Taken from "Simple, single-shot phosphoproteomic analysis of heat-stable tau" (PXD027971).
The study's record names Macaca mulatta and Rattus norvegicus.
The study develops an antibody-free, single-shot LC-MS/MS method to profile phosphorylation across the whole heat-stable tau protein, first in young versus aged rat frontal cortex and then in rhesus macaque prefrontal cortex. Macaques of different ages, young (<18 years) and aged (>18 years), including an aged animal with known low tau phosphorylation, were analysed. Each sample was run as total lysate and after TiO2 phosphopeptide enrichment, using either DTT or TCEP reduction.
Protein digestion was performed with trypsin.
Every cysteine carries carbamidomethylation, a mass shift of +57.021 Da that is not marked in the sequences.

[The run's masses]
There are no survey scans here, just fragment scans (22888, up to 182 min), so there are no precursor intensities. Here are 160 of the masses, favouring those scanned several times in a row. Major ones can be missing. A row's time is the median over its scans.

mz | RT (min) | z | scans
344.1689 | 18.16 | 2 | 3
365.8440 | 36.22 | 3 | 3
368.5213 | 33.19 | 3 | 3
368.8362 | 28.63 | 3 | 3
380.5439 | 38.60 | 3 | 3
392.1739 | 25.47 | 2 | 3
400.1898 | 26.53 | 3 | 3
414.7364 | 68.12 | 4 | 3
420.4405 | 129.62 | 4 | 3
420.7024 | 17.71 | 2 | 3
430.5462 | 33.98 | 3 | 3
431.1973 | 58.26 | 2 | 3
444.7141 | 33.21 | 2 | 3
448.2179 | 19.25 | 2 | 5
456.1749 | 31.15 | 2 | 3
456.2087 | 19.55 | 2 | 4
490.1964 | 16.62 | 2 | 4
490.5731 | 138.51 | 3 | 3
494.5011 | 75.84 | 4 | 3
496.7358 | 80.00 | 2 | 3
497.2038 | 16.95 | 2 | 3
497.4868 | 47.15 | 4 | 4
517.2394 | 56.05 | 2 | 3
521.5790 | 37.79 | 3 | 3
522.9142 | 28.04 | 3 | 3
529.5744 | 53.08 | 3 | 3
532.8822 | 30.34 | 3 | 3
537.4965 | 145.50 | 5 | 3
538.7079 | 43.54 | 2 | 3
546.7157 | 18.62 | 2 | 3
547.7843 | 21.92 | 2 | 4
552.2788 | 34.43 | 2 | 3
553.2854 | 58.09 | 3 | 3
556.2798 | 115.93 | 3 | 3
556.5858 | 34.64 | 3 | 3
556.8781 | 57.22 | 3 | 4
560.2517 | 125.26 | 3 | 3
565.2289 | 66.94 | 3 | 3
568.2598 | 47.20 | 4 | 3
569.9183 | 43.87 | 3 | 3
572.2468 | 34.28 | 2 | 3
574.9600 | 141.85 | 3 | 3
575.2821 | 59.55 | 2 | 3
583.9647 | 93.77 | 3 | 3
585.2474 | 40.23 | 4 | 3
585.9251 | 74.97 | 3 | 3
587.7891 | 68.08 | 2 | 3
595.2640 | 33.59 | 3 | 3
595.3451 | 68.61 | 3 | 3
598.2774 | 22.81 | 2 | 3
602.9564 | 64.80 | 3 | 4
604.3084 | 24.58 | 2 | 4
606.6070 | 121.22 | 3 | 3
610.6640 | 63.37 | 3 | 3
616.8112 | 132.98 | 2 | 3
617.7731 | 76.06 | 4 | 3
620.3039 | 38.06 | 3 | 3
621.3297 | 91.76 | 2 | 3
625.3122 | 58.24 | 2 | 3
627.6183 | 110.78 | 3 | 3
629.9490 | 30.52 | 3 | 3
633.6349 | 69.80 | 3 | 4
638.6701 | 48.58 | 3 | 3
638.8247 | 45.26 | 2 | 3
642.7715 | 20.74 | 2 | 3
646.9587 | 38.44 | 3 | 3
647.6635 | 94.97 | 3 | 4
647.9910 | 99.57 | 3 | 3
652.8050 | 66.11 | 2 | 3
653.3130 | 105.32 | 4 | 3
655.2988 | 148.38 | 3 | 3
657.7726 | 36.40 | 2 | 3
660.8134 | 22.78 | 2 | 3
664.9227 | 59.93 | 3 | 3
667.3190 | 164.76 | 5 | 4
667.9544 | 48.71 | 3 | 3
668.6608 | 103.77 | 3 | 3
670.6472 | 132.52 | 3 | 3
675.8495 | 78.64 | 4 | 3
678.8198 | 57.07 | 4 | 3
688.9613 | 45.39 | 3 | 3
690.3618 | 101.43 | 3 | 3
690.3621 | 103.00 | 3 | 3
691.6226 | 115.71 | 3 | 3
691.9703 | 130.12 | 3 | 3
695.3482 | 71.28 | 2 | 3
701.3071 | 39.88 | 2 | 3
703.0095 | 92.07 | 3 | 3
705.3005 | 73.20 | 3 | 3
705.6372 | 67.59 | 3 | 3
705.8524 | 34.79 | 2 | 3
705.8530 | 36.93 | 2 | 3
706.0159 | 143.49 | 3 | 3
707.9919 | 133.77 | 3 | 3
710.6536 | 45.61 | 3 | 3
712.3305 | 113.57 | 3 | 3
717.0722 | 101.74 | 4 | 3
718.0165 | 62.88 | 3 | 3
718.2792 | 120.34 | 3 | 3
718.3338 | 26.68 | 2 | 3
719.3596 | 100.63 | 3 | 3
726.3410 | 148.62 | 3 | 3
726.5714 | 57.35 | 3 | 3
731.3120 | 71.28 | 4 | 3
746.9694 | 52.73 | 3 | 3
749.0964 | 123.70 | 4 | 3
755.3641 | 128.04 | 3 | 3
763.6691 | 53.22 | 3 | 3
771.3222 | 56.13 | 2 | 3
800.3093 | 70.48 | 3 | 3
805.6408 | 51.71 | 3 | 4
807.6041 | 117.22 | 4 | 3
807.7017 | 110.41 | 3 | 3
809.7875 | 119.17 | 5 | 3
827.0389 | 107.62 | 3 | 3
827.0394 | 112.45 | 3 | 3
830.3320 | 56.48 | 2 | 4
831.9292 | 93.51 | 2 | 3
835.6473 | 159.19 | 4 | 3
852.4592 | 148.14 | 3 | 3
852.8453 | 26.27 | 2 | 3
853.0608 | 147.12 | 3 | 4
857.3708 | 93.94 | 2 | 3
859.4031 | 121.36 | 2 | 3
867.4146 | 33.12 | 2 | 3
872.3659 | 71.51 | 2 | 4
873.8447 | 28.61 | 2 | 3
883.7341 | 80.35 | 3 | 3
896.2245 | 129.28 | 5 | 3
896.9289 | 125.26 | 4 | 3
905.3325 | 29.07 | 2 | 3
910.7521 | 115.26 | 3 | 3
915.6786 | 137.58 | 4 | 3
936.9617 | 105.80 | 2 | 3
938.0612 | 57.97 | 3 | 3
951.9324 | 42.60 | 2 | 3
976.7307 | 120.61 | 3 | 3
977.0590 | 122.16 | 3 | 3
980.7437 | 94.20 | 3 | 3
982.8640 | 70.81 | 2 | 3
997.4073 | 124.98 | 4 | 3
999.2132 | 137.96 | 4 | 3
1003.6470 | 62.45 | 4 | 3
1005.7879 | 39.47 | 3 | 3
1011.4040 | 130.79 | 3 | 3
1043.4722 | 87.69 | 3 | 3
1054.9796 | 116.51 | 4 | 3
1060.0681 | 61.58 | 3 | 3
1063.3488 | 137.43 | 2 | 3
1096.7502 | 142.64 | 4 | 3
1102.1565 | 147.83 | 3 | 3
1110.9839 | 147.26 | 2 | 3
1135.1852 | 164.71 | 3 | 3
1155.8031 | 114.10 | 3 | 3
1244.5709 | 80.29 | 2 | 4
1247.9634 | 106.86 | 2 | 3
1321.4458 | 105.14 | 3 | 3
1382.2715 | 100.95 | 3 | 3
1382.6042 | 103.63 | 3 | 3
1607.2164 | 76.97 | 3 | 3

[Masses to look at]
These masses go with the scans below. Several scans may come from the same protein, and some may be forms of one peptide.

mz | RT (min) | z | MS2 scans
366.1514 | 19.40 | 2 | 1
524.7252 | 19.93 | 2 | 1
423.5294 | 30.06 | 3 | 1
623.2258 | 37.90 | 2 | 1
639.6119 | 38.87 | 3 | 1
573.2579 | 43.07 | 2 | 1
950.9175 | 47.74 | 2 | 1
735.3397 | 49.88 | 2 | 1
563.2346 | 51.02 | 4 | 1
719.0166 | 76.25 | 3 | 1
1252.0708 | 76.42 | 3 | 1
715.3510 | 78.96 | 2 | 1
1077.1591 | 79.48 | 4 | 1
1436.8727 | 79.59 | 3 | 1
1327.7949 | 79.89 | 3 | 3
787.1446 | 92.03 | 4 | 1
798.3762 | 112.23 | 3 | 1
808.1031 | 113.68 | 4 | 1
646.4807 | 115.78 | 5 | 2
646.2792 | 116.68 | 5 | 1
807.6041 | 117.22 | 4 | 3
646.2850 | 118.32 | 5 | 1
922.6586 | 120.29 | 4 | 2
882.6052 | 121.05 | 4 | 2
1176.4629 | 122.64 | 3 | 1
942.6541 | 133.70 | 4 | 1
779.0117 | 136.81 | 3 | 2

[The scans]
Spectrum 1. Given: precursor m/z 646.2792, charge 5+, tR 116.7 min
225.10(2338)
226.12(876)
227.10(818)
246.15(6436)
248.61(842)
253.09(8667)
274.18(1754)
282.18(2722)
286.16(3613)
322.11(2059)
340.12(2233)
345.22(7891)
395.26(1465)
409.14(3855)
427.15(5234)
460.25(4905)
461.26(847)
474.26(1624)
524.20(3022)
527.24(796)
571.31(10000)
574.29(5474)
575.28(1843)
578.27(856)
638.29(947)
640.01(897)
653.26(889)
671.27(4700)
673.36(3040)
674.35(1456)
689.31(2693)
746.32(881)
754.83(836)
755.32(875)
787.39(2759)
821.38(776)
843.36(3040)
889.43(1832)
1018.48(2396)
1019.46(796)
What it could be:
#1 DHSSPFYS[+79.9663]PSHNGLLTDHHESLDNDVAR, probability 80%
#2 DHSSPFYSPS[+79.9663]HNGLLTDHHESLDNDVAR, probability 5%
The fragments leave the site open.
Ion assignments under the best match:
225.10	a2
246.15	y2
253.09	b2
322.11	b3-H2O
340.12	b3
345.22	y3
409.14	b4-H2O
427.15	b4
460.25	y4
524.20	b5
574.29	y5
578.27	y10++
638.29	y11-NH3++
653.26	b6-H2O
671.27	b6
689.31	y6
746.32	y13-NH3++
754.83	y13++
755.32	y13++ isotope
889.43	y8
1018.48	y9

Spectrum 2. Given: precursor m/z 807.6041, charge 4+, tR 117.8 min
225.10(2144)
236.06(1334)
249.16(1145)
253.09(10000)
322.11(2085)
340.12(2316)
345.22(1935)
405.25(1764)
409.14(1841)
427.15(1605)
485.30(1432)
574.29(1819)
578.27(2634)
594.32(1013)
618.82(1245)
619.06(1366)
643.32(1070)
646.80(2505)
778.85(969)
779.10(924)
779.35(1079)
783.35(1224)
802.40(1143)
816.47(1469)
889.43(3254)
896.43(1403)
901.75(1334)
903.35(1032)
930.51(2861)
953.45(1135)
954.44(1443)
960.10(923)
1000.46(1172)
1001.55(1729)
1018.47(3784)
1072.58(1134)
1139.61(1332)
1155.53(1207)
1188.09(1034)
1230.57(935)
What it could be:
#1 DHSSPFYS[+79.9663]PSHNGLLTDHHESLDNDVAR, probability 75%
#2 DHSS[+79.9663]PFYSPSHNGLLTDHHESLDNDVAR, probability 5%
#3 DHSSPFYSPS[+79.9663]HNGLLTDHHESLDNDVAR, probability 5%
The fragments leave the site open.
Ion assignments under the best match:
225.10	a2
253.09	b2
322.11	b3-H2O
340.12	b3
345.22	y3
409.14	b4-H2O
427.15	b4
574.29	y5
578.27	y10++
646.80	y11++
802.40	y7
889.43	y8
896.43	y16++
903.35	b8-H3PO4
953.45	y17++
1000.46	y9-H2O
1018.47	y9
1155.53	y10

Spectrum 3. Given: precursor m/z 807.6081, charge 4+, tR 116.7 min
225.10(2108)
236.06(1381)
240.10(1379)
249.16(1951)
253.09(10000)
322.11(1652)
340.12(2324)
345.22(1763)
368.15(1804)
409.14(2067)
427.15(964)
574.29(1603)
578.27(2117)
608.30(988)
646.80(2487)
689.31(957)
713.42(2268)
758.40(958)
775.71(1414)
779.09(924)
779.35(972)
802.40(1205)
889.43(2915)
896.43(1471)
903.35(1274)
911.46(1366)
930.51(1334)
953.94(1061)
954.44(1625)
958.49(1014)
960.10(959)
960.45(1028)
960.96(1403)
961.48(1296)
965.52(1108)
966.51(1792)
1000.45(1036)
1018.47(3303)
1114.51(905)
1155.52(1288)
What it could be:
#1 DHSSPFYS[+79.9663]PSHNGLLTDHHESLDNDVAR, probability 75%
#2 DHSSPFYSPS[+79.9663]HNGLLTDHHESLDNDVAR, probability 5%
#3 DHSS[+79.9663]PFYSPSHNGLLTDHHESLDNDVAR, probability 5%
The fragments leave the site open.
Ion assignments under the best match:
225.10	a2
253.09	b2
322.11	b3-H2O
340.12	b3
345.22	y3
409.14	b4-H2O
427.15	b4
574.29	y5
578.27	y10++
646.80	y11++
689.31	y6
802.40	y7
889.43	y8
896.43	y16++
903.35	b8-H3PO4
1000.45	y9-H2O
1018.47	y9
1155.52	y10

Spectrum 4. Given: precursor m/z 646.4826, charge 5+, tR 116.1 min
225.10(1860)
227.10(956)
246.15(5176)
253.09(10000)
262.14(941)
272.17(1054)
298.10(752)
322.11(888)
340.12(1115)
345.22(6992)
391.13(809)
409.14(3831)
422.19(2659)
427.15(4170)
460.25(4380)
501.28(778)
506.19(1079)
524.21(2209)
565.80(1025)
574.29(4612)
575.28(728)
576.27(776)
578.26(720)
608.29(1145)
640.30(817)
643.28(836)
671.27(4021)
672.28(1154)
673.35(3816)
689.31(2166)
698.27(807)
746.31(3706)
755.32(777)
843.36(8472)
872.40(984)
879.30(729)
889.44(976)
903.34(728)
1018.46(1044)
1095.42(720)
What it could be:
#1 DHSSPFYS[+79.9663]PSHNGLLTDHHESLDNDVAR with an M+1 precursor, probability 80%
#2 DHSSPFYSPS[+79.9663]HNGLLTDHHESLDNDVAR with an M+1 precursor, probability 5%
#3 other, probability 15%
The fragments leave the site open.
Ion assignments under the best match:
225.10	a2
246.15	y2
253.09	b2
322.11	b3-H2O
340.12	b3
345.22	y3
409.14	b4-H2O
427.15	b4
460.25	y4
506.19	b5-H2O
524.21	b5
574.29	y5
578.26	y10++
643.28	a6
671.27	b6
672.28	y6-NH3
689.31	y6
746.31	y13-NH3++
872.40	y8-NH3
889.44	y8
903.34	b8-H3PO4
1018.46	y9

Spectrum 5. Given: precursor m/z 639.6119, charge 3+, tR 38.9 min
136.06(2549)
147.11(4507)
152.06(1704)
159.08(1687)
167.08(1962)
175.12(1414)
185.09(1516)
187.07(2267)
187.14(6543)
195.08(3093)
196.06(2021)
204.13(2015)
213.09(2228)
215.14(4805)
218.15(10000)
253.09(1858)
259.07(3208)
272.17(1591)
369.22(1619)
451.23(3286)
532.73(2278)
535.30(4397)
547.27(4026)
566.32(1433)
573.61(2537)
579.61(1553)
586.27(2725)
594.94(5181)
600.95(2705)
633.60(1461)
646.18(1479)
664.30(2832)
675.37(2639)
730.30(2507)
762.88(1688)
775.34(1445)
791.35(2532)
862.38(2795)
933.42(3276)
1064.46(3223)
What it could be:
#1 EM[+15.9949]EDKVTS[+79.9663]PEKAEEAK, probability 75%
#2 EM[+15.9949]EDKVT[+79.9663]SPEKAEEAK, probability 15%
The fragments leave the site open.
Ion assignments under the best match:
147.11	y1
213.09	b2-CH4SO
218.15	y2
259.07	b2-H2O
451.23	y8++
547.27	y5
633.60	precursor-H2O+++
675.37	y6
730.30	b6-H2O
Looks chimeric with: TLMAAGDKDGDGK (2+, m/z 639.80): y2 204.13, b2 215.14, y8 791.35, y9 862.38, y10 933.42, y11 1064.46

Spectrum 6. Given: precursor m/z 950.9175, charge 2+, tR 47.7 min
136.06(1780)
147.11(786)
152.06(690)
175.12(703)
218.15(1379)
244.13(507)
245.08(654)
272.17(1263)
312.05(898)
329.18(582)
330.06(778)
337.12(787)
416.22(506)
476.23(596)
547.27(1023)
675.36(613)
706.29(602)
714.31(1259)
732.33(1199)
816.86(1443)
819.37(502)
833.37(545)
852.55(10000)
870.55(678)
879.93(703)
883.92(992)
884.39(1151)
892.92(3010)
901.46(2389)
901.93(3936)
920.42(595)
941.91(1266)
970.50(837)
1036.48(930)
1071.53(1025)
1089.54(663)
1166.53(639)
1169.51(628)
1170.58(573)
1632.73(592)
What it could be:
#1 EMEDKVTS[+79.9663]PEKAEEAK, probability 98%
Ion assignments:
147.11	y1
218.15	y2
329.18	y3-H2O
476.23	y4
547.27	y5
675.36	y6
714.31	b6-H2O
732.33	b6
833.37	b7
901.46	y8
901.93	precursor-H3PO4++
941.91	precursor-H2O++
1071.53	y10-H3PO4
1169.51	y10

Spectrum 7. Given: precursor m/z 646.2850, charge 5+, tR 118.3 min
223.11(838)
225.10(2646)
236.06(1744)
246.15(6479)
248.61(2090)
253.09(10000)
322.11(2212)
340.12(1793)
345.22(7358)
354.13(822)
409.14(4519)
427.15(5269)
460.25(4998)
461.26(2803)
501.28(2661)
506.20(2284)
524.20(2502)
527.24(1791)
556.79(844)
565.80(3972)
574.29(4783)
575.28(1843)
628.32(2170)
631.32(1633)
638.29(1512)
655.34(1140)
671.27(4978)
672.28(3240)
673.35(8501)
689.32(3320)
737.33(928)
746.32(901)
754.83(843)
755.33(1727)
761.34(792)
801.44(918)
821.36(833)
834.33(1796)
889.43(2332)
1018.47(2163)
What it could be:
#1 DHSSPFYS[+79.9663]PSHNGLLTDHHESLDNDVAR, probability 85%
#2 DHSSPFYSPS[+79.9663]HNGLLTDHHESLDNDVAR, probability 10%
The fragments leave the site open.
Ion assignments under the best match:
225.10	a2
246.15	y2
253.09	b2
322.11	b3-H2O
340.12	b3
345.22	y3
354.13	internal TDH
409.14	b4-H2O
427.15	b4
460.25	y4
506.20	b5-H2O
524.20	b5
574.29	y5
671.27	b6
689.32	y6
746.32	y13-NH3++
754.83	y13++
834.33	b7
889.43	y8
1018.47	y9

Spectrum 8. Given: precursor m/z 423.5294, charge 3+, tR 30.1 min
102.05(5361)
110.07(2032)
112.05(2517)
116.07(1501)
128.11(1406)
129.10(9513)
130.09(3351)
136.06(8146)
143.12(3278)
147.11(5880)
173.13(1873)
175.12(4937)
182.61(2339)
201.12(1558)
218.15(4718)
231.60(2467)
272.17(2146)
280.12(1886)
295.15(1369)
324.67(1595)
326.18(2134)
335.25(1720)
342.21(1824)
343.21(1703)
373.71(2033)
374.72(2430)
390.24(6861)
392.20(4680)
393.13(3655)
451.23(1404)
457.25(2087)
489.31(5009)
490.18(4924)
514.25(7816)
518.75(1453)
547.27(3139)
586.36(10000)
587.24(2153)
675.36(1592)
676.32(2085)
Relative to scan 6, this peptide measures about 632.25 Da lighter. Shared peaks include that scan's y1, y2, y5 and y6.
What it could be:
#1 VTS[+79.9663]PEKAEEAK, probability 95%
#2 VT[+79.9663]SPEKAEEAK, probability 5%
The fragments leave the site open.
Ion assignments under the best match:
102.05	E immonium
129.10	y1-H2O
130.09	y1-NH3
147.11	y1
173.13	a2
201.12	b2
218.15	y2
451.23	y8++
547.27	y5
675.36	y6

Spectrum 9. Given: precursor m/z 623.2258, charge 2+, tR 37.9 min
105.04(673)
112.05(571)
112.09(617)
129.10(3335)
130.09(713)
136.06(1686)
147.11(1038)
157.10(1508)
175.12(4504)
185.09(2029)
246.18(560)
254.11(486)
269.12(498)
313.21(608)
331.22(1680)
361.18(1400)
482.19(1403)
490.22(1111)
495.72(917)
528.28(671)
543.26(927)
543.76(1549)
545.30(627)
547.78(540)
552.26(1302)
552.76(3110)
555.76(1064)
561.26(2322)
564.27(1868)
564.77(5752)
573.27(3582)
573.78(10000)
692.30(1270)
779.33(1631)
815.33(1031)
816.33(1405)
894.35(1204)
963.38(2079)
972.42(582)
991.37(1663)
What it could be:
#1 SPS[+79.9663]DSMAEGER, probability 99%
Ion assignments:
112.09	R-NH3 immonium
157.10	a2
175.12	y1
185.09	b2
254.11	b3-H3PO4
361.18	y3
482.19	y9-H3PO4++
490.22	y4
561.26	y5
692.30	y6
779.33	y7
894.35	y8
963.38	y9-H3PO4

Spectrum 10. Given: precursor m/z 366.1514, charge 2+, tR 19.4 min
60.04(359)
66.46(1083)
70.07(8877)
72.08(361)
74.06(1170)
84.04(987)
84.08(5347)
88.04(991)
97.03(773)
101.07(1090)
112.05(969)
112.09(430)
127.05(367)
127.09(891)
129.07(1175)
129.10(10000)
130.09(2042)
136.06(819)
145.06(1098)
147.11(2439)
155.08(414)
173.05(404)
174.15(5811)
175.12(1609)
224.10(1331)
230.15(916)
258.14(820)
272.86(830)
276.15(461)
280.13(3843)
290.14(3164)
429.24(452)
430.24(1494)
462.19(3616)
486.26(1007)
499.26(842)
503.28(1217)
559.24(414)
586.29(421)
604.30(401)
What it could be:
#1 DGPGDDR, probability 90%
Ion assignments:
70.07	P immonium
88.04	a1
112.09	R-NH3 immonium
145.06	a2
173.05	b2
175.12	y1
280.13	y5++
290.14	y2
462.19	y4
559.24	y5

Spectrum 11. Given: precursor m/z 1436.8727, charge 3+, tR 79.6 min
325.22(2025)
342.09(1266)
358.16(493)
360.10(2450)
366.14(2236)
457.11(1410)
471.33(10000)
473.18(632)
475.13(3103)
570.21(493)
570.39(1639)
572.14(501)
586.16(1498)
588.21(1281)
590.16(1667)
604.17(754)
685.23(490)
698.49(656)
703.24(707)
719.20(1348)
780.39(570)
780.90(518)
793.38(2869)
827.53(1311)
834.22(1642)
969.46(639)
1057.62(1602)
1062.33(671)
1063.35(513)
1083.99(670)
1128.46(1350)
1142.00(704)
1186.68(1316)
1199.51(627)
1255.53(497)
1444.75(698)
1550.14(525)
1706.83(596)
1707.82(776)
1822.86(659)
What it could be:
#1 LDEDDDEDDEDDEDDEDDDDDDFDEEETEEKVPVKK with an M+3 precursor, probability 90%
Ion assignments:
325.22	internal KVP
342.09	internal DED-H2O
358.16	b3
360.10	internal DED
471.33	y4
473.18	b4
475.13	internal DEDD
570.21	b5-H2O
570.39	y5
588.21	b5
685.23	b6-H2O
698.49	y6
703.24	b6
780.39	y13++
827.53	y7
1057.62	y9
1062.33	b9
1083.99	y18++
1186.68	y10
1444.75	y12
1706.83	y14
1707.82	y14 isotope

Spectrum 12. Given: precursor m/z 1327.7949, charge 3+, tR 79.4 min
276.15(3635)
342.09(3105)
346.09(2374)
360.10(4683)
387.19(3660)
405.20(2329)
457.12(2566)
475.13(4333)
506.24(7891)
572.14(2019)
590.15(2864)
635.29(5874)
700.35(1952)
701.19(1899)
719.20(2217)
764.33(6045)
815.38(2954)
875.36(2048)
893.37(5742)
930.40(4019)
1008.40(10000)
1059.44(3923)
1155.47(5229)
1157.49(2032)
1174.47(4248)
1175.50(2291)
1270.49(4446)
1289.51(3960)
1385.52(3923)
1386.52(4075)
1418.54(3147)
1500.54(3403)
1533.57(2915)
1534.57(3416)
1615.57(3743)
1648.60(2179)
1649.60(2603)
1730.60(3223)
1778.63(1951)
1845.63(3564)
What it could be:
#1 VKLDEDDDEDDEDDEDDEDDDDDDFDEEETEEK, probability 99%
Ion assignments:
276.15	y2
342.09	internal DED-H2O
346.09	internal DDD
360.10	internal DED
387.19	y3-H2O
405.20	y3
475.13	internal DEDD
506.24	y4
635.29	y5
700.35	b6
764.33	y6
815.38	b7
875.36	y7-H2O
893.37	y7
930.40	b8
1008.40	y8
1059.44	b9
1155.47	y9
1174.47	b10
1270.49	y10
1289.51	b11
1385.52	y11
1386.52	y11 isotope
1418.54	b12
1500.54	y12
1533.57	b13
1534.57	b13 isotope
1615.57	y13
1648.60	b14
1649.60	b14 isotope
1730.60	y14
1845.63	y15

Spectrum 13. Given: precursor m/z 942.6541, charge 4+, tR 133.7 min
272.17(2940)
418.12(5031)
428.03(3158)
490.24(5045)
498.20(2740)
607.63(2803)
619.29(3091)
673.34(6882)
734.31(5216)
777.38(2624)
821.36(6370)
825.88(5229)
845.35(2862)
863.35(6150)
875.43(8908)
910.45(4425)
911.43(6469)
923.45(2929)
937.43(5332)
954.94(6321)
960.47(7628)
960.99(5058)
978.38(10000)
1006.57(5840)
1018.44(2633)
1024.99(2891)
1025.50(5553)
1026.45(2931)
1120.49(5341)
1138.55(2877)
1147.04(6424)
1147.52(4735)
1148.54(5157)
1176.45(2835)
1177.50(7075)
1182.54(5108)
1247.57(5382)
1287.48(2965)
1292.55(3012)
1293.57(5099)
What it could be:
#1 LKCGS[+79.9663]GPVHISGQHLVAVEEDAES[+79.9663]EDEDEEDVK, probability 55%
#2 LKCGSGPVHIS[+79.9663]GQHLVAVEEDAES[+79.9663]EDEDEEDVK, probability 35%
#3 other, probability 10%
The fragments leave the site open.
Ion assignments under the best match:
490.24	y4
619.29	y5
734.31	y6
777.38	b15-H3PO4++
845.35	y7-H2O
863.35	y7
911.43	b17++
960.99	b18++
978.38	y8
1025.50	b19++
1147.52	b21++
1176.45	y10-H3PO4
1247.57	b23++

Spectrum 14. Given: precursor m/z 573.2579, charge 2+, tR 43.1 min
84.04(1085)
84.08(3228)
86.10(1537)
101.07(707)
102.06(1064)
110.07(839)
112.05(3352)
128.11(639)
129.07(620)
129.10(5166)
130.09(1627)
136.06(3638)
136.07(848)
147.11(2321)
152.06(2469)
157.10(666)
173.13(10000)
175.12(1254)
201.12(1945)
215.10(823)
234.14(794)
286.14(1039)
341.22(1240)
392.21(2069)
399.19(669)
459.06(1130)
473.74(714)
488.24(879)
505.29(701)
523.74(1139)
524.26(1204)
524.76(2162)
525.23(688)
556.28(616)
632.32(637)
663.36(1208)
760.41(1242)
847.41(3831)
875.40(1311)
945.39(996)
What it could be:
#1 TVS[+79.9663]DGTISASK, probability 99%
Ion assignments:
84.08	K-NH3 immonium
86.10	L/I immonium
129.10	y1-H2O
130.09	y1-NH3
147.11	y1
173.13	a2
201.12	b2
234.14	y2
392.21	y4
473.74	y10-H3PO4++
505.29	y5
524.26	precursor-H3PO4++
663.36	y7
847.41	y9-H3PO4
945.39	y9

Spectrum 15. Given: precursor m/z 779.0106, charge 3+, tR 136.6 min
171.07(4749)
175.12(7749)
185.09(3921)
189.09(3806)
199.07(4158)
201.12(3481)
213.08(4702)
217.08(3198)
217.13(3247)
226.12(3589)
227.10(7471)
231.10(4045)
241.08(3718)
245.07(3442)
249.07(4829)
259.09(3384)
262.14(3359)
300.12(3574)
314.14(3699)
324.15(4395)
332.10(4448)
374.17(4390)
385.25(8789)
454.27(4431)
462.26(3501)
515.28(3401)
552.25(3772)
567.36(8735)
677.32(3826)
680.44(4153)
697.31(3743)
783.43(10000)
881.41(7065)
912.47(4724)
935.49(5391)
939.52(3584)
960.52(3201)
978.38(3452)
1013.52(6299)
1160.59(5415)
What it could be:
#1 STEESLSEDVFTESELS[+79.9663]PIR, probability 99%
Ion assignments:
171.07	b2-H2O
175.12	y1
189.09	b2
199.07	internal ES-H2O
201.12	internal SL
213.08	internal TE-H2O
217.08	internal ES
231.10	internal TE
241.08	internal EE-H2O
245.07	internal ED
259.09	internal EE
300.12	b3-H2O
332.10	internal SED
385.25	y3
454.27	y4-H3PO4
552.25	y4
567.36	y5-H3PO4
783.43	y7-H3PO4
881.41	y7
912.47	y8-H3PO4
978.38	b9
1013.52	y9-H3PO4
1160.59	y10-H3PO4

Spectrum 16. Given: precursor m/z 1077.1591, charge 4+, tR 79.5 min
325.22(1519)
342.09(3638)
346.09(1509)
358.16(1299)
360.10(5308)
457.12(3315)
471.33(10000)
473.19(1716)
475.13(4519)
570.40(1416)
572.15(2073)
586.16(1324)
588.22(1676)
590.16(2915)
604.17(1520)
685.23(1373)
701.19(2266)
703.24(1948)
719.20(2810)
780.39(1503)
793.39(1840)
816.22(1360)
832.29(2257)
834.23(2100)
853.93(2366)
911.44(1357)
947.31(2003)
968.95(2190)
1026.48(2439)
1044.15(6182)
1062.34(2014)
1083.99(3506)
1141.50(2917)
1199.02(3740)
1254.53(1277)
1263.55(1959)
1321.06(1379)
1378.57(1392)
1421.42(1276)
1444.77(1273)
What it could be:
#1 LDEDDDEDDEDDEDDEDDDDDDFDEEETEEKVPVKK, probability 90%
Ion assignments:
325.22	internal KVP
342.09	internal DED-H2O
346.09	internal DDD
358.16	b3
360.10	internal DED
471.33	y4
473.19	b4
475.13	internal DEDD
570.40	y5
588.22	b5
685.23	b6-H2O
703.24	b6
780.39	y13++
832.29	b7
853.93	y14++
911.44	y15++
947.31	b8
968.95	y16++
1026.48	y17++
1062.34	b9
1083.99	y18++
1141.50	y19++
1199.02	y20++
1254.53	y21-H2O++
1263.55	y21++
1321.06	y22++
1378.57	y23++
1421.42	b12
1444.77	y12

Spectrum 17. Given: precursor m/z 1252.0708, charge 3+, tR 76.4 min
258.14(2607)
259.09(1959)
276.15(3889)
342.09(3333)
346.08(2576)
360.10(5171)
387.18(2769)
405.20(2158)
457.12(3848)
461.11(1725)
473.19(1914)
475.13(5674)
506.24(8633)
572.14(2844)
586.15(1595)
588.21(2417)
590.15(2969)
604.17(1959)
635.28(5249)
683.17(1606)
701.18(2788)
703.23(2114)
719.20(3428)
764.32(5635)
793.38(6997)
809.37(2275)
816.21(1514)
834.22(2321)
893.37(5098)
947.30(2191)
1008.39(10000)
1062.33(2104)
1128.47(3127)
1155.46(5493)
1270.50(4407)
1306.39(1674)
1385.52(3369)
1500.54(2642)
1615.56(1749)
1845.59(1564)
Against scan 12, this peptide measures about 227.17 Da lighter. Shared peaks include that scan's y6, y7, y8, y9, y10, y11, y12 and y13. Moved by the same mass: that scan's b7 to 588.21 (b5 here), b8 to 703.23 (b6 here), b10 to 947.30 (b8 here), b11 to 1062.33 (b9 here), b13 to 1306.39 (b11 here).
What it could be:
#1 LDEDDDEDDEDDEDDEDDDDDDFDEEETEEK, probability 99%
Ion assignments:
258.14	y2-H2O
259.09	internal EE
276.15	y2
342.09	internal DED-H2O
346.08	internal DDD
360.10	internal DED
387.18	y3-H2O
405.20	y3
461.11	internal DDDD
473.19	b4
475.13	internal DEDD
506.24	y4
588.21	b5
635.28	y5
703.23	b6
764.32	y6
893.37	y7
947.30	b8
1008.39	y8
1062.33	b9
1155.46	y9
1270.50	y10
1306.39	b11
1385.52	y11
1500.54	y12
1615.56	y13

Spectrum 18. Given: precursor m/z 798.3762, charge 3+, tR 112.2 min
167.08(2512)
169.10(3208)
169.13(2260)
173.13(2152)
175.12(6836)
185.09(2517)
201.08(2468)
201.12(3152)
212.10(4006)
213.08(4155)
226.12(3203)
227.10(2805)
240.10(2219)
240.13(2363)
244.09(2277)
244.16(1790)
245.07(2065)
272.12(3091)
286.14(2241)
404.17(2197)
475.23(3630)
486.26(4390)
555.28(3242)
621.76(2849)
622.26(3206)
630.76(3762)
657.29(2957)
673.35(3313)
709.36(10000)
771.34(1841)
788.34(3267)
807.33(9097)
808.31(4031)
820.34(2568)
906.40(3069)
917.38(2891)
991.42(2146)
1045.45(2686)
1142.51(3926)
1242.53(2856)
What it could be:
#1 TPGMAAQMEQQSLLVPGS[+79.9663]PGGQK with an M+1 precursor, probability 90%
Ion assignments:
212.10	internal PGG
404.17	y8++
486.26	y5
555.28	y6-H3PO4
657.29	b7
709.36	y8-H3PO4
788.34	b8
807.33	y8
906.40	y9
917.38	b9
1045.45	b10
1242.53	b12-H2O

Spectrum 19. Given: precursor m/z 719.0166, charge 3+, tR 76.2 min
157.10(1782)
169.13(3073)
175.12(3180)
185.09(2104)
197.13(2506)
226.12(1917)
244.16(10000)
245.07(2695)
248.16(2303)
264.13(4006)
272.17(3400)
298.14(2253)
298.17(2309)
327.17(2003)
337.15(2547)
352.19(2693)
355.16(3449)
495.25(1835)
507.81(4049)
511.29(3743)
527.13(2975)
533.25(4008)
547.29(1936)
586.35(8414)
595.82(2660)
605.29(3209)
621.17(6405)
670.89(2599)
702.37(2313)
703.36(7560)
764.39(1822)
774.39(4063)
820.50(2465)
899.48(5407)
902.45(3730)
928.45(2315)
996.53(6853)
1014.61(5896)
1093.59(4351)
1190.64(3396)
What it could be:
#1 GAS[+79.9663]PVTPSSTPPPPTDPQLTK, probability 35%
#2 GASPVT[+79.9663]PSSTPPPPTDPQLTK, probability 30%
#3 GASPVTPSST[+79.9663]PPPPTDPQLTK, probability 10%
#4 GASPVTPSS[+79.9663]TPPPPTDPQLTK, probability 5%
#5 other, probability 20%
The fragments leave the site open.
Ion assignments under the best match:
248.16	y2
298.17	internal PVT
495.25	b6-H3PO4
547.29	y10++
586.35	y5
595.82	y11++
605.29	internal PPPPTD
899.48	y8
996.53	y9
1093.59	y10
1190.64	y11

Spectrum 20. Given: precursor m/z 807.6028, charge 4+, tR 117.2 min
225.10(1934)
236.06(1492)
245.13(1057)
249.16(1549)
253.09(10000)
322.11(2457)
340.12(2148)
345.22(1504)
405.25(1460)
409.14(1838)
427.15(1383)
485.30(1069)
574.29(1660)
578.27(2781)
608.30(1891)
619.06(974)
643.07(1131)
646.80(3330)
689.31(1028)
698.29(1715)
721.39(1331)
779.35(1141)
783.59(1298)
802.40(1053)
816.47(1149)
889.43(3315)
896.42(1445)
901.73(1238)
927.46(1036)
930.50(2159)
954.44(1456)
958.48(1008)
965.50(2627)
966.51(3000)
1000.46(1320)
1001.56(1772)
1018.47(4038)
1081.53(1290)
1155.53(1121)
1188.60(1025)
The same neutral mass as scan 7, at another charge. Shared peaks include scan 7's b2, b3, b4, y3, y5, y6, y8 and y9.
What it could be:
#1 DHSSPFYS[+79.9663]PSHNGLLTDHHESLDNDVAR, probability 70%
#2 DHSSPFYSPS[+79.9663]HNGLLTDHHESLDNDVAR, probability 10%
#3 other, probability 20%
The fragments leave the site open.
Ion assignments under the best match:
225.10	a2
245.13	internal PF
253.09	b2
322.11	b3-H2O
340.12	b3
345.22	y3
409.14	b4-H2O
427.15	b4
574.29	y5
578.27	y10++
646.80	y11++
689.31	y6
698.29	b13-H3PO4++
802.40	y7
889.43	y8
896.42	y16++
1000.46	y9-H2O
1018.47	y9
1155.53	y10

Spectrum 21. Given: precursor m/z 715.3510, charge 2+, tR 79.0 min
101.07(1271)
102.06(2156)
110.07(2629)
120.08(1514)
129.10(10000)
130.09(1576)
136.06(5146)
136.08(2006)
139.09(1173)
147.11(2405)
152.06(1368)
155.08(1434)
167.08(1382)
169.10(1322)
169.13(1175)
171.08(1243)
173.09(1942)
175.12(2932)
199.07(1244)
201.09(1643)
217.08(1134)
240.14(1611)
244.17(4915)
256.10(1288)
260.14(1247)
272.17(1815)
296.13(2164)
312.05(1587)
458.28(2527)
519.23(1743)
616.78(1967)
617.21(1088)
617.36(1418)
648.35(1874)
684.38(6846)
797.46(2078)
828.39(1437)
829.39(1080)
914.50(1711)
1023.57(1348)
What it could be: none found

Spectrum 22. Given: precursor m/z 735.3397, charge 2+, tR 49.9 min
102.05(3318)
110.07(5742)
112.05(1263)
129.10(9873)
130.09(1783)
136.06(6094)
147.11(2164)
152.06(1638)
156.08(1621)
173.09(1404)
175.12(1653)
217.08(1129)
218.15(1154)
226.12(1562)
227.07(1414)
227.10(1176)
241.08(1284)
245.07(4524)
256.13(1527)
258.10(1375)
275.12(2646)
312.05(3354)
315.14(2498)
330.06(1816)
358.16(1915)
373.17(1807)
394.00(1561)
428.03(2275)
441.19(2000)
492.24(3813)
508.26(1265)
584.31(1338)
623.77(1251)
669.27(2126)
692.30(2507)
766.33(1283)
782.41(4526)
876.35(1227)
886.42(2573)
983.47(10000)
What it could be:
#1 EDLEPPAQDQEAK, probability 99%
Ion assignments:
102.05	a1
129.10	y1-H2O
130.09	y1-NH3
147.11	y1
217.08	a2
218.15	y2
227.07	b2-H2O
245.07	b2
358.16	b3
492.24	y9++
886.42	y8
983.47	y9

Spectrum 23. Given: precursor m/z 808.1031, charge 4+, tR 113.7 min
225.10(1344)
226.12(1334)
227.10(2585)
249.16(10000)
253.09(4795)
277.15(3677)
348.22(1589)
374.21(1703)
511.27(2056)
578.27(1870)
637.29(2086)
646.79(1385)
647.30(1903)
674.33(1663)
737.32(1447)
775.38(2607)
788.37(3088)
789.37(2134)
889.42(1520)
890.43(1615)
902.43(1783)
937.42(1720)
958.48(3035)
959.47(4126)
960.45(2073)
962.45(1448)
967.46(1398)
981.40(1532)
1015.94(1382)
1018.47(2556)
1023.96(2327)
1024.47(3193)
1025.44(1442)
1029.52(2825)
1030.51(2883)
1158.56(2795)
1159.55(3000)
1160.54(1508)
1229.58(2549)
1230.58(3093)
What it could be:
#1 DHSS[+79.9663]PFYSPSHNGLLTDHHESLDNDVAR with an M+2 precursor, probability 15%
#2 DHSSPFYS[+79.9663]PSHNGLLTDHHESLDNDVAR with an M+2 precursor, probability 15%
#3 DHSSPFY[+79.9663]SPSHNGLLTDHHESLDNDVAR with an M+2 precursor, probability 15%
#4 DHSSPFY[+79.9663]SPSHN[+0.9840]GLLTDHHESLDNDVAR with an M+1 precursor, probability 5%
#5 other, probability 50%
Ion assignments under the best match:
225.10	a2
253.09	b2
578.27	y10++
646.79	y11++
647.30	y11++ isotope
889.42	y8
890.43	y8 isotope
1018.47	y9

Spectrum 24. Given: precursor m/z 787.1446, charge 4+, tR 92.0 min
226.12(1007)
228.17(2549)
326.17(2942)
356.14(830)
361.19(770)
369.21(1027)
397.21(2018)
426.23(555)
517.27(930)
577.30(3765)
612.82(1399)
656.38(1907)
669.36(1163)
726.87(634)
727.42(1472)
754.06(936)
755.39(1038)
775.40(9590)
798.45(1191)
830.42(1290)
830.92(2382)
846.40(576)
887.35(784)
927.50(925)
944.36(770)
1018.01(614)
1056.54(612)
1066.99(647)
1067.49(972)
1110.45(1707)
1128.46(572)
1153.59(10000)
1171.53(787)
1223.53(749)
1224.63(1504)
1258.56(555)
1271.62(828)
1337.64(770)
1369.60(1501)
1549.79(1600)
What it could be:
#1 VKPPPS[+79.9663]PTTEGPSLQPDLAPEEAAGAQRPK, probability 70%
#2 VKPPPSPT[+79.9663]TEGPSLQPDLAPEEAAGAQRPK, probability 5%
#3 VKPPPSPTT[+79.9663]EGPSLQPDLAPEEAAGAQRPK, probability 5%
#4 other, probability 20%
The fragments leave the site open.
Ion assignments under the best match:
226.12	internal QP
228.17	b2
326.17	internal PDL
356.14	internal PEE
397.21	internal PDLA
426.23	internal PSLQ
517.27	y15+++
577.30	y11++
612.82	y12++
656.38	y6
669.36	y13++
726.87	y14++
727.42	y7
775.40	y15++
798.45	y8
830.42	y16-H2O++
830.92	y16-NH3++
927.50	y9
1056.54	y10
1153.59	y11
1171.53	b11
1224.63	y12
1549.79	y15

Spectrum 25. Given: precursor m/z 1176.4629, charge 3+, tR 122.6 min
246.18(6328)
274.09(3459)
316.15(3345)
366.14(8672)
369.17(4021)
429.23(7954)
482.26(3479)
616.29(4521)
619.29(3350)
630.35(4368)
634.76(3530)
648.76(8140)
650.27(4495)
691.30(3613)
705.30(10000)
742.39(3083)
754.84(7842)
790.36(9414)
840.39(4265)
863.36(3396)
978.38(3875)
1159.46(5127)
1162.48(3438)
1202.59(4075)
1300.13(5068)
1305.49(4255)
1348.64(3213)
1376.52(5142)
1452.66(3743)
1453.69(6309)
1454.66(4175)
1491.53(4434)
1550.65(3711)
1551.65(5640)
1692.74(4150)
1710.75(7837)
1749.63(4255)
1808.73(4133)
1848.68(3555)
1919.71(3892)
What it could be:
#1 CGS[+79.9663]GPVHISGQHLVAVEEDAES[+79.9663]EDEDEEDVK with an M+1 precursor, probability 75%
#2 CGSGPVHIS[+79.9663]GQHLVAVEEDAES[+79.9663]EDEDEEDVK with an M+1 precursor, probability 10%
#3 other, probability 15%
The fragments leave the site open.
Ion assignments under the best match:
246.18	y2
619.29	y5
790.36	b8-H3PO4
840.39	b16++
863.36	y7
978.38	y8
1305.49	y11-H3PO4
1376.52	y12-H3PO4
1491.53	y13-H3PO4
1749.63	y15-H3PO4
1848.68	y16-H3PO4
1919.71	y17-H3PO4

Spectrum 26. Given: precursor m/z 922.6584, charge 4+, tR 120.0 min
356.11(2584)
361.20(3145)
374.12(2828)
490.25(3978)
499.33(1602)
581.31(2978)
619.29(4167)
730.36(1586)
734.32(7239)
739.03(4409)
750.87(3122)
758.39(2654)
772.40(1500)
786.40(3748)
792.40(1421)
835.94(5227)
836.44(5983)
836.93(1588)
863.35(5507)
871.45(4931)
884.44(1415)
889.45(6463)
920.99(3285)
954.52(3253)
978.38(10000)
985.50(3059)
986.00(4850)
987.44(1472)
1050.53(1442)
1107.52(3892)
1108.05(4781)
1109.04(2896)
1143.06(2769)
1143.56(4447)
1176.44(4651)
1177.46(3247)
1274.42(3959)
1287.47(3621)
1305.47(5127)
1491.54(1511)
What it could be:
#1 LKCGSGPVHISGQHLVAVEEDAES[+79.9663]EDEDEEDVK, probability 90%
Ion assignments:
356.11	internal EED-H2O
361.20	y3
374.12	internal EED
490.25	y4
581.31	b17+++
619.29	y5
734.32	y6
786.40	b15++
835.94	b16++
836.44	b16++ isotope
863.35	y7
871.45	b17++
920.99	b18++
978.38	y8
1143.06	b22++
1143.56	b22++ isotope
1176.44	y10-H3PO4
1274.42	y10
1491.54	y13-H3PO4

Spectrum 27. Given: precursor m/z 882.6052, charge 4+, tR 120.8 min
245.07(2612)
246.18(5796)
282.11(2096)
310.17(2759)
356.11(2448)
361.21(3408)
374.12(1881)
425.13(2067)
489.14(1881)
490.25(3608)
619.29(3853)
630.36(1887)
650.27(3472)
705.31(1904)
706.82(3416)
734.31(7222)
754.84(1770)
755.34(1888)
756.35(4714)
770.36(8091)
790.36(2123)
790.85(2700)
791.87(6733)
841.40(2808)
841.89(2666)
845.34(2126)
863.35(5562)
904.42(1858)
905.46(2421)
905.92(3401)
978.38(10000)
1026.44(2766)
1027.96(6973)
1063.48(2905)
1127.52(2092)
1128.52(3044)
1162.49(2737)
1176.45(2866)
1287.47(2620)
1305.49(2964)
What it could be:
#1 CGS[+79.9663]GPVHISGQHLVAVEEDAES[+79.9663]EDEDEEDVK with an M+1 precursor, probability 55%
#2 CGSGPVHIS[+79.9663]GQHLVAVEEDAES[+79.9663]EDEDEEDVK with an M+1 precursor, probability 30%
The fragments leave the site open.
Ion assignments under the best match:
246.18	y2
356.11	internal EED-H2O
361.21	y3
374.12	internal EED
489.14	internal EDED
490.25	y4
619.29	y5
734.31	y6
755.34	b14++
790.36	b8-H3PO4
790.85	b15++
845.34	y7-H2O
863.35	y7
978.38	y8
1176.45	y10-H3PO4
1305.49	y11-H3PO4

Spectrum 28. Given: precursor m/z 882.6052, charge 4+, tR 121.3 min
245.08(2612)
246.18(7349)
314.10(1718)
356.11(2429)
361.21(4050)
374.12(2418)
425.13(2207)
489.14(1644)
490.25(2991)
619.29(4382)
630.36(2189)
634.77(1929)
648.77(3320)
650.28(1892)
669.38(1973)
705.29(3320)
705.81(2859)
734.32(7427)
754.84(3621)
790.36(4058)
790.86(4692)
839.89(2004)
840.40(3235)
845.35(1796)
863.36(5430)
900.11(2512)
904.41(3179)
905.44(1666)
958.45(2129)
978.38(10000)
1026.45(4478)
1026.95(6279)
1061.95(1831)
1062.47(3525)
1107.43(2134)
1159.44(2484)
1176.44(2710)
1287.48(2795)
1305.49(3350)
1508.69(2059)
What it could be:
#1 CGS[+79.9663]GPVHISGQHLVAVEEDAES[+79.9663]EDEDEEDVK with an M+1 precursor, probability 70%
#2 CGSGPVHIS[+79.9663]GQHLVAVEEDAES[+79.9663]EDEDEEDVK with an M+1 precursor, probability 30%
The fragments leave the site open.
Ion assignments under the best match:
245.08	internal ED
246.18	y2
356.11	internal EED-H2O
361.21	y3
374.12	internal EED
489.14	internal EDED
490.25	y4
619.29	y5
705.81	b13++
734.32	y6
790.36	b8-H3PO4
790.86	b15++
840.40	b16++
845.35	y7-H2O
863.36	y7
978.38	y8
1026.95	b19++
1062.47	b20++
1107.43	y9
1176.44	y10-H3PO4
1305.49	y11-H3PO4

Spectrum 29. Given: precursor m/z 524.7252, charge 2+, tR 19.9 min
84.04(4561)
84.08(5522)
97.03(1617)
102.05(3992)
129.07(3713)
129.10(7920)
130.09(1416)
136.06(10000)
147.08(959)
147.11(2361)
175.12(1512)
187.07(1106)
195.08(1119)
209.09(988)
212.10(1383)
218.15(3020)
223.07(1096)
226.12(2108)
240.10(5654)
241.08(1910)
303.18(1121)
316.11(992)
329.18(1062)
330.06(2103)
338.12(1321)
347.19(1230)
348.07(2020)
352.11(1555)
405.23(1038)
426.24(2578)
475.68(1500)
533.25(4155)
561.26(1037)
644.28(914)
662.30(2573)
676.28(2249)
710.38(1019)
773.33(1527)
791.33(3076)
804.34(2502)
What it could be:
#1 EQEEGEEAK, probability 98%
Ion assignments:
84.04	E-H2O immonium
84.08	K-NH3 immonium
102.05	a1
129.10	y1-H2O
130.09	y1-NH3
147.11	y1
218.15	y2
240.10	b2-H2O
241.08	b2-NH3
316.11	internal EEG
329.18	y3-H2O
347.19	y3
533.25	y5
644.28	y6-H2O
662.30	y6
773.33	y7-H2O
791.33	y7

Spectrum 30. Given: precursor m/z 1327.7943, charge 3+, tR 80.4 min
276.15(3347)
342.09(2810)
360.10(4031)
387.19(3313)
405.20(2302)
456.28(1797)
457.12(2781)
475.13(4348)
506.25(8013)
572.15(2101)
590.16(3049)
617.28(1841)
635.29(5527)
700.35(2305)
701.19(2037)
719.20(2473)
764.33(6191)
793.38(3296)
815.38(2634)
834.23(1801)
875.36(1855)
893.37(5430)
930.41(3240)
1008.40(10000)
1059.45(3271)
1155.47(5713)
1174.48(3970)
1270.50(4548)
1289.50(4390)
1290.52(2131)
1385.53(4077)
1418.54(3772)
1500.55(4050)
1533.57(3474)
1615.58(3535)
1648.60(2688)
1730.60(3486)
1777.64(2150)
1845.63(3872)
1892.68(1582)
Same precursor as scan 12. The peaks in common include that scan's y8, y9, y10, y11, y12, y13, y14 and y15.
What it could be:
#1 VKLDEDDDEDDEDDEDDEDDDDDDFDEEETEEK, probability 99%
Ion assignments:
276.15	y2
342.09	internal DED-H2O
360.10	internal DED
387.19	y3-H2O
405.20	y3
456.28	b4
475.13	internal DEDD
506.25	y4
617.28	y5-H2O
635.29	y5
700.35	b6
764.33	y6
815.38	b7
875.36	y7-H2O
893.37	y7
930.41	b8
1008.40	y8
1059.45	b9
1155.47	y9
1174.48	b10
1270.50	y10
1289.50	b11
1385.53	y11
1418.54	b12
1500.55	y12
1533.57	b13
1615.58	y13
1648.60	b14
1730.60	y14
1777.64	b15
1845.63	y15
1892.68	b16

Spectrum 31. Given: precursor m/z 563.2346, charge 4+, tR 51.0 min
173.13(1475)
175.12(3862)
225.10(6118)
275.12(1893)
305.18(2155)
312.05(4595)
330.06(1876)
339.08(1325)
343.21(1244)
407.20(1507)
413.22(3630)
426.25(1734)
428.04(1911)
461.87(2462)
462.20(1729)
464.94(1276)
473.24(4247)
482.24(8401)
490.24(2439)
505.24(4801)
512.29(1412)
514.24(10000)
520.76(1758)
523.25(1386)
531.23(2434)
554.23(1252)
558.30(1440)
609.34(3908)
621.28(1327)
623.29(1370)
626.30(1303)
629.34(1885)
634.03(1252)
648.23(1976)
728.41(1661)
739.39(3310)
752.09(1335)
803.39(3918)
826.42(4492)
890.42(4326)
What it could be:
#1 DGPGDDRHS[+79.9663]TKS[+79.9663]DLPVHTR, probability 30%
#2 DGPGDDRHST[+79.9663]KS[+79.9663]DLPVHTR, probability 20%
#3 DGPGDDRHS[+79.9663]T[+79.9663]KSDLPVHTR, probability 10%
#4 other, probability 40%
The fragments leave the site open.
Ion assignments under the best match:
175.12	y1
305.18	y5++
413.22	y3
512.29	y4
609.34	y5

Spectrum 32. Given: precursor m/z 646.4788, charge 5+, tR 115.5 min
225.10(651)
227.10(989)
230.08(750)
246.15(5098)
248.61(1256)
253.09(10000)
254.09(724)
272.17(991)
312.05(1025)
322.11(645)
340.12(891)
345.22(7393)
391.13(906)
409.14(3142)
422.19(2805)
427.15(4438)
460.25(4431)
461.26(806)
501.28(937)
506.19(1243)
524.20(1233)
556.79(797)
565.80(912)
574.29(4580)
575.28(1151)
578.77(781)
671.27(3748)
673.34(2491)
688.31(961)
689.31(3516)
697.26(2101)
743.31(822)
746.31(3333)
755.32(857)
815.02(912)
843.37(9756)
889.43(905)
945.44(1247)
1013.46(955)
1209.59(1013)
What it could be:
#1 DHSSPFYS[+79.9663]PSHNGLLTDHHESLDNDVAR with an M+1 precursor, probability 75%
#2 DHSSPFYSPS[+79.9663]HNGLLTDHHESLDNDVAR with an M+1 precursor, probability 5%
#3 other, probability 20%
The fragments leave the site open.
Ion assignments under the best match:
225.10	a2
230.08	internal DN
246.15	y2
253.09	b2
322.11	b3-H2O
340.12	b3
345.22	y3
409.14	b4-H2O
427.15	b4
460.25	y4
506.19	b5-H2O
524.20	b5
574.29	y5
671.27	b6
689.31	y6
746.31	y13-NH3++
889.43	y8
1013.46	y18-NH3++

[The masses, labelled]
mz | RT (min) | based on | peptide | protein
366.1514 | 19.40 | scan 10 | DGPGDDR | Cep170b
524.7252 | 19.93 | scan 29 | EQEEGEEAK | Sncg
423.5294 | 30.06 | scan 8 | VTS[+79.9663]PEKAEEAK (site uncertain) | Arpp19
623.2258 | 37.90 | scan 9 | SPS[+79.9663]DSMAEGER | Pakap
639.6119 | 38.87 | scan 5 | EM[+15.9949]EDKVTS[+79.9663]PEKAEEAK (site uncertain) | Arpp19
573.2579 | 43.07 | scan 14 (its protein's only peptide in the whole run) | TVS[+79.9663]DGTISASK | Fnbp1l (rests on one peptide)
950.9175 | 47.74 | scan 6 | EMEDKVTS[+79.9663]PEKAEEAK | Arpp19
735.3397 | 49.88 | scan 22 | EDLEPPAQDQEAK | Sncg
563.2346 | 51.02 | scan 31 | DGPGDDRHS[+79.9663]TKS[+79.9663]DLPVHTR (only a guess) | Cep170b, if the peptide is right
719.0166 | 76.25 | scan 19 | GAS[+79.9663]PVTPSSTPPPPTDPQLTK (site uncertain) | Cep170b
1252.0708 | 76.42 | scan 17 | LDEDDDEDDEDDEDDEDDDDDDFDEEETEEK | Npm1
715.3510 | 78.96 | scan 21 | unknown | -
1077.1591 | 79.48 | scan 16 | LDEDDDEDDEDDEDDEDDDDDDFDEEETEEKVPVKK | Npm1
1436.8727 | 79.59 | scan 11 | LDEDDDEDDEDDEDDEDDDDDDFDEEETEEKVPVKK with an M+3 precursor | Npm1
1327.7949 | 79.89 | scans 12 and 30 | VKLDEDDDEDDEDDEDDEDDDDDDFDEEETEEK | Npm1
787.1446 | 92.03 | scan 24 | VKPPPS[+79.9663]PTTEGPSLQPDLAPEEAAGAQRPK (site uncertain) | Pakap
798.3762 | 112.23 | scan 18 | TPGMAAQMEQQSLLVPGS[+79.9663]PGGQK with an M+1 precursor | Cep170b
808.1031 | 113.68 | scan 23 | DHSS[+79.9663]PFYSPSHNGLLTDHHESLDNDVAR with an M+2 precursor (only a guess) | Pakap, if the peptide is right
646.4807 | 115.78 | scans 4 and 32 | DHSSPFYS[+79.9663]PSHNGLLTDHHESLDNDVAR with an M+1 precursor (site uncertain) | Pakap
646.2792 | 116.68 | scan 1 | DHSSPFYS[+79.9663]PSHNGLLTDHHESLDNDVAR (site uncertain) | Pakap
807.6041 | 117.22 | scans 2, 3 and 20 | DHSSPFYS[+79.9663]PSHNGLLTDHHESLDNDVAR (site uncertain) | Pakap
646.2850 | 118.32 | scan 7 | DHSSPFYS[+79.9663]PSHNGLLTDHHESLDNDVAR (site uncertain) | Pakap
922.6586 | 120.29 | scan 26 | LKCGSGPVHISGQHLVAVEEDAES[+79.9663]EDEDEEDVK | Npm1
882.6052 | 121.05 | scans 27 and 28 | CGS[+79.9663]GPVHISGQHLVAVEEDAES[+79.9663]EDEDEEDVK with an M+1 precursor (site uncertain) | Npm1
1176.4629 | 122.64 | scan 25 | CGS[+79.9663]GPVHISGQHLVAVEEDAES[+79.9663]EDEDEEDVK with an M+1 precursor (site uncertain) | Npm1
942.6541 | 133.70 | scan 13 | LKCGS[+79.9663]GPVHISGQHLVAVEEDAES[+79.9663]EDEDEEDVK (site uncertain) | Npm1
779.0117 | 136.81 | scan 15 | STEESLSEDVFTESELS[+79.9663]PIR | Oxidation resistance protein 1 (A0A8J8Y6V7)

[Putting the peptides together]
- Scans 1, 2, 3, 4, 7, 9, 24 and 32: 3 peptides of Paralemmin A kinase anchor protein (Pakap, A0A8I6A5A3, Rattus norvegicus). These scans cover residues 453-480, 549-559 and 1213-1242 of its 1299 residues. Scans 20 and 23 may belong here too.
- Scans 5, 6 and 8: 2 peptides of cAMP-regulated phosphoprotein 19 (Arpp19, Q712U5, Rattus norvegicus). These scans cover residues 16-31 of its 112 residues.
- Scans 10, 18 and 19: 3 peptides of Centrosomal protein 170B (Cep170b, D4A1G8, Rattus norvegicus). These scans cover residues 329-335, 532-552 and 636-658 of its 1575 residues. Scan 31 may belong here too.
- Scans 11, 12, 13, 16, 17, 25, 26, 27, 28 and 30: 5 peptides of Nucleophosmin (Npm1, P13084, Rattus norvegicus). These scans cover residues 102-134 and 156-193 of its 292 residues.
- Scans 22 and 29: 2 peptides of Gamma-synuclein (Sncg, Q63544, Rattus norvegicus). These scans cover residues 98-119 of its 123 residues.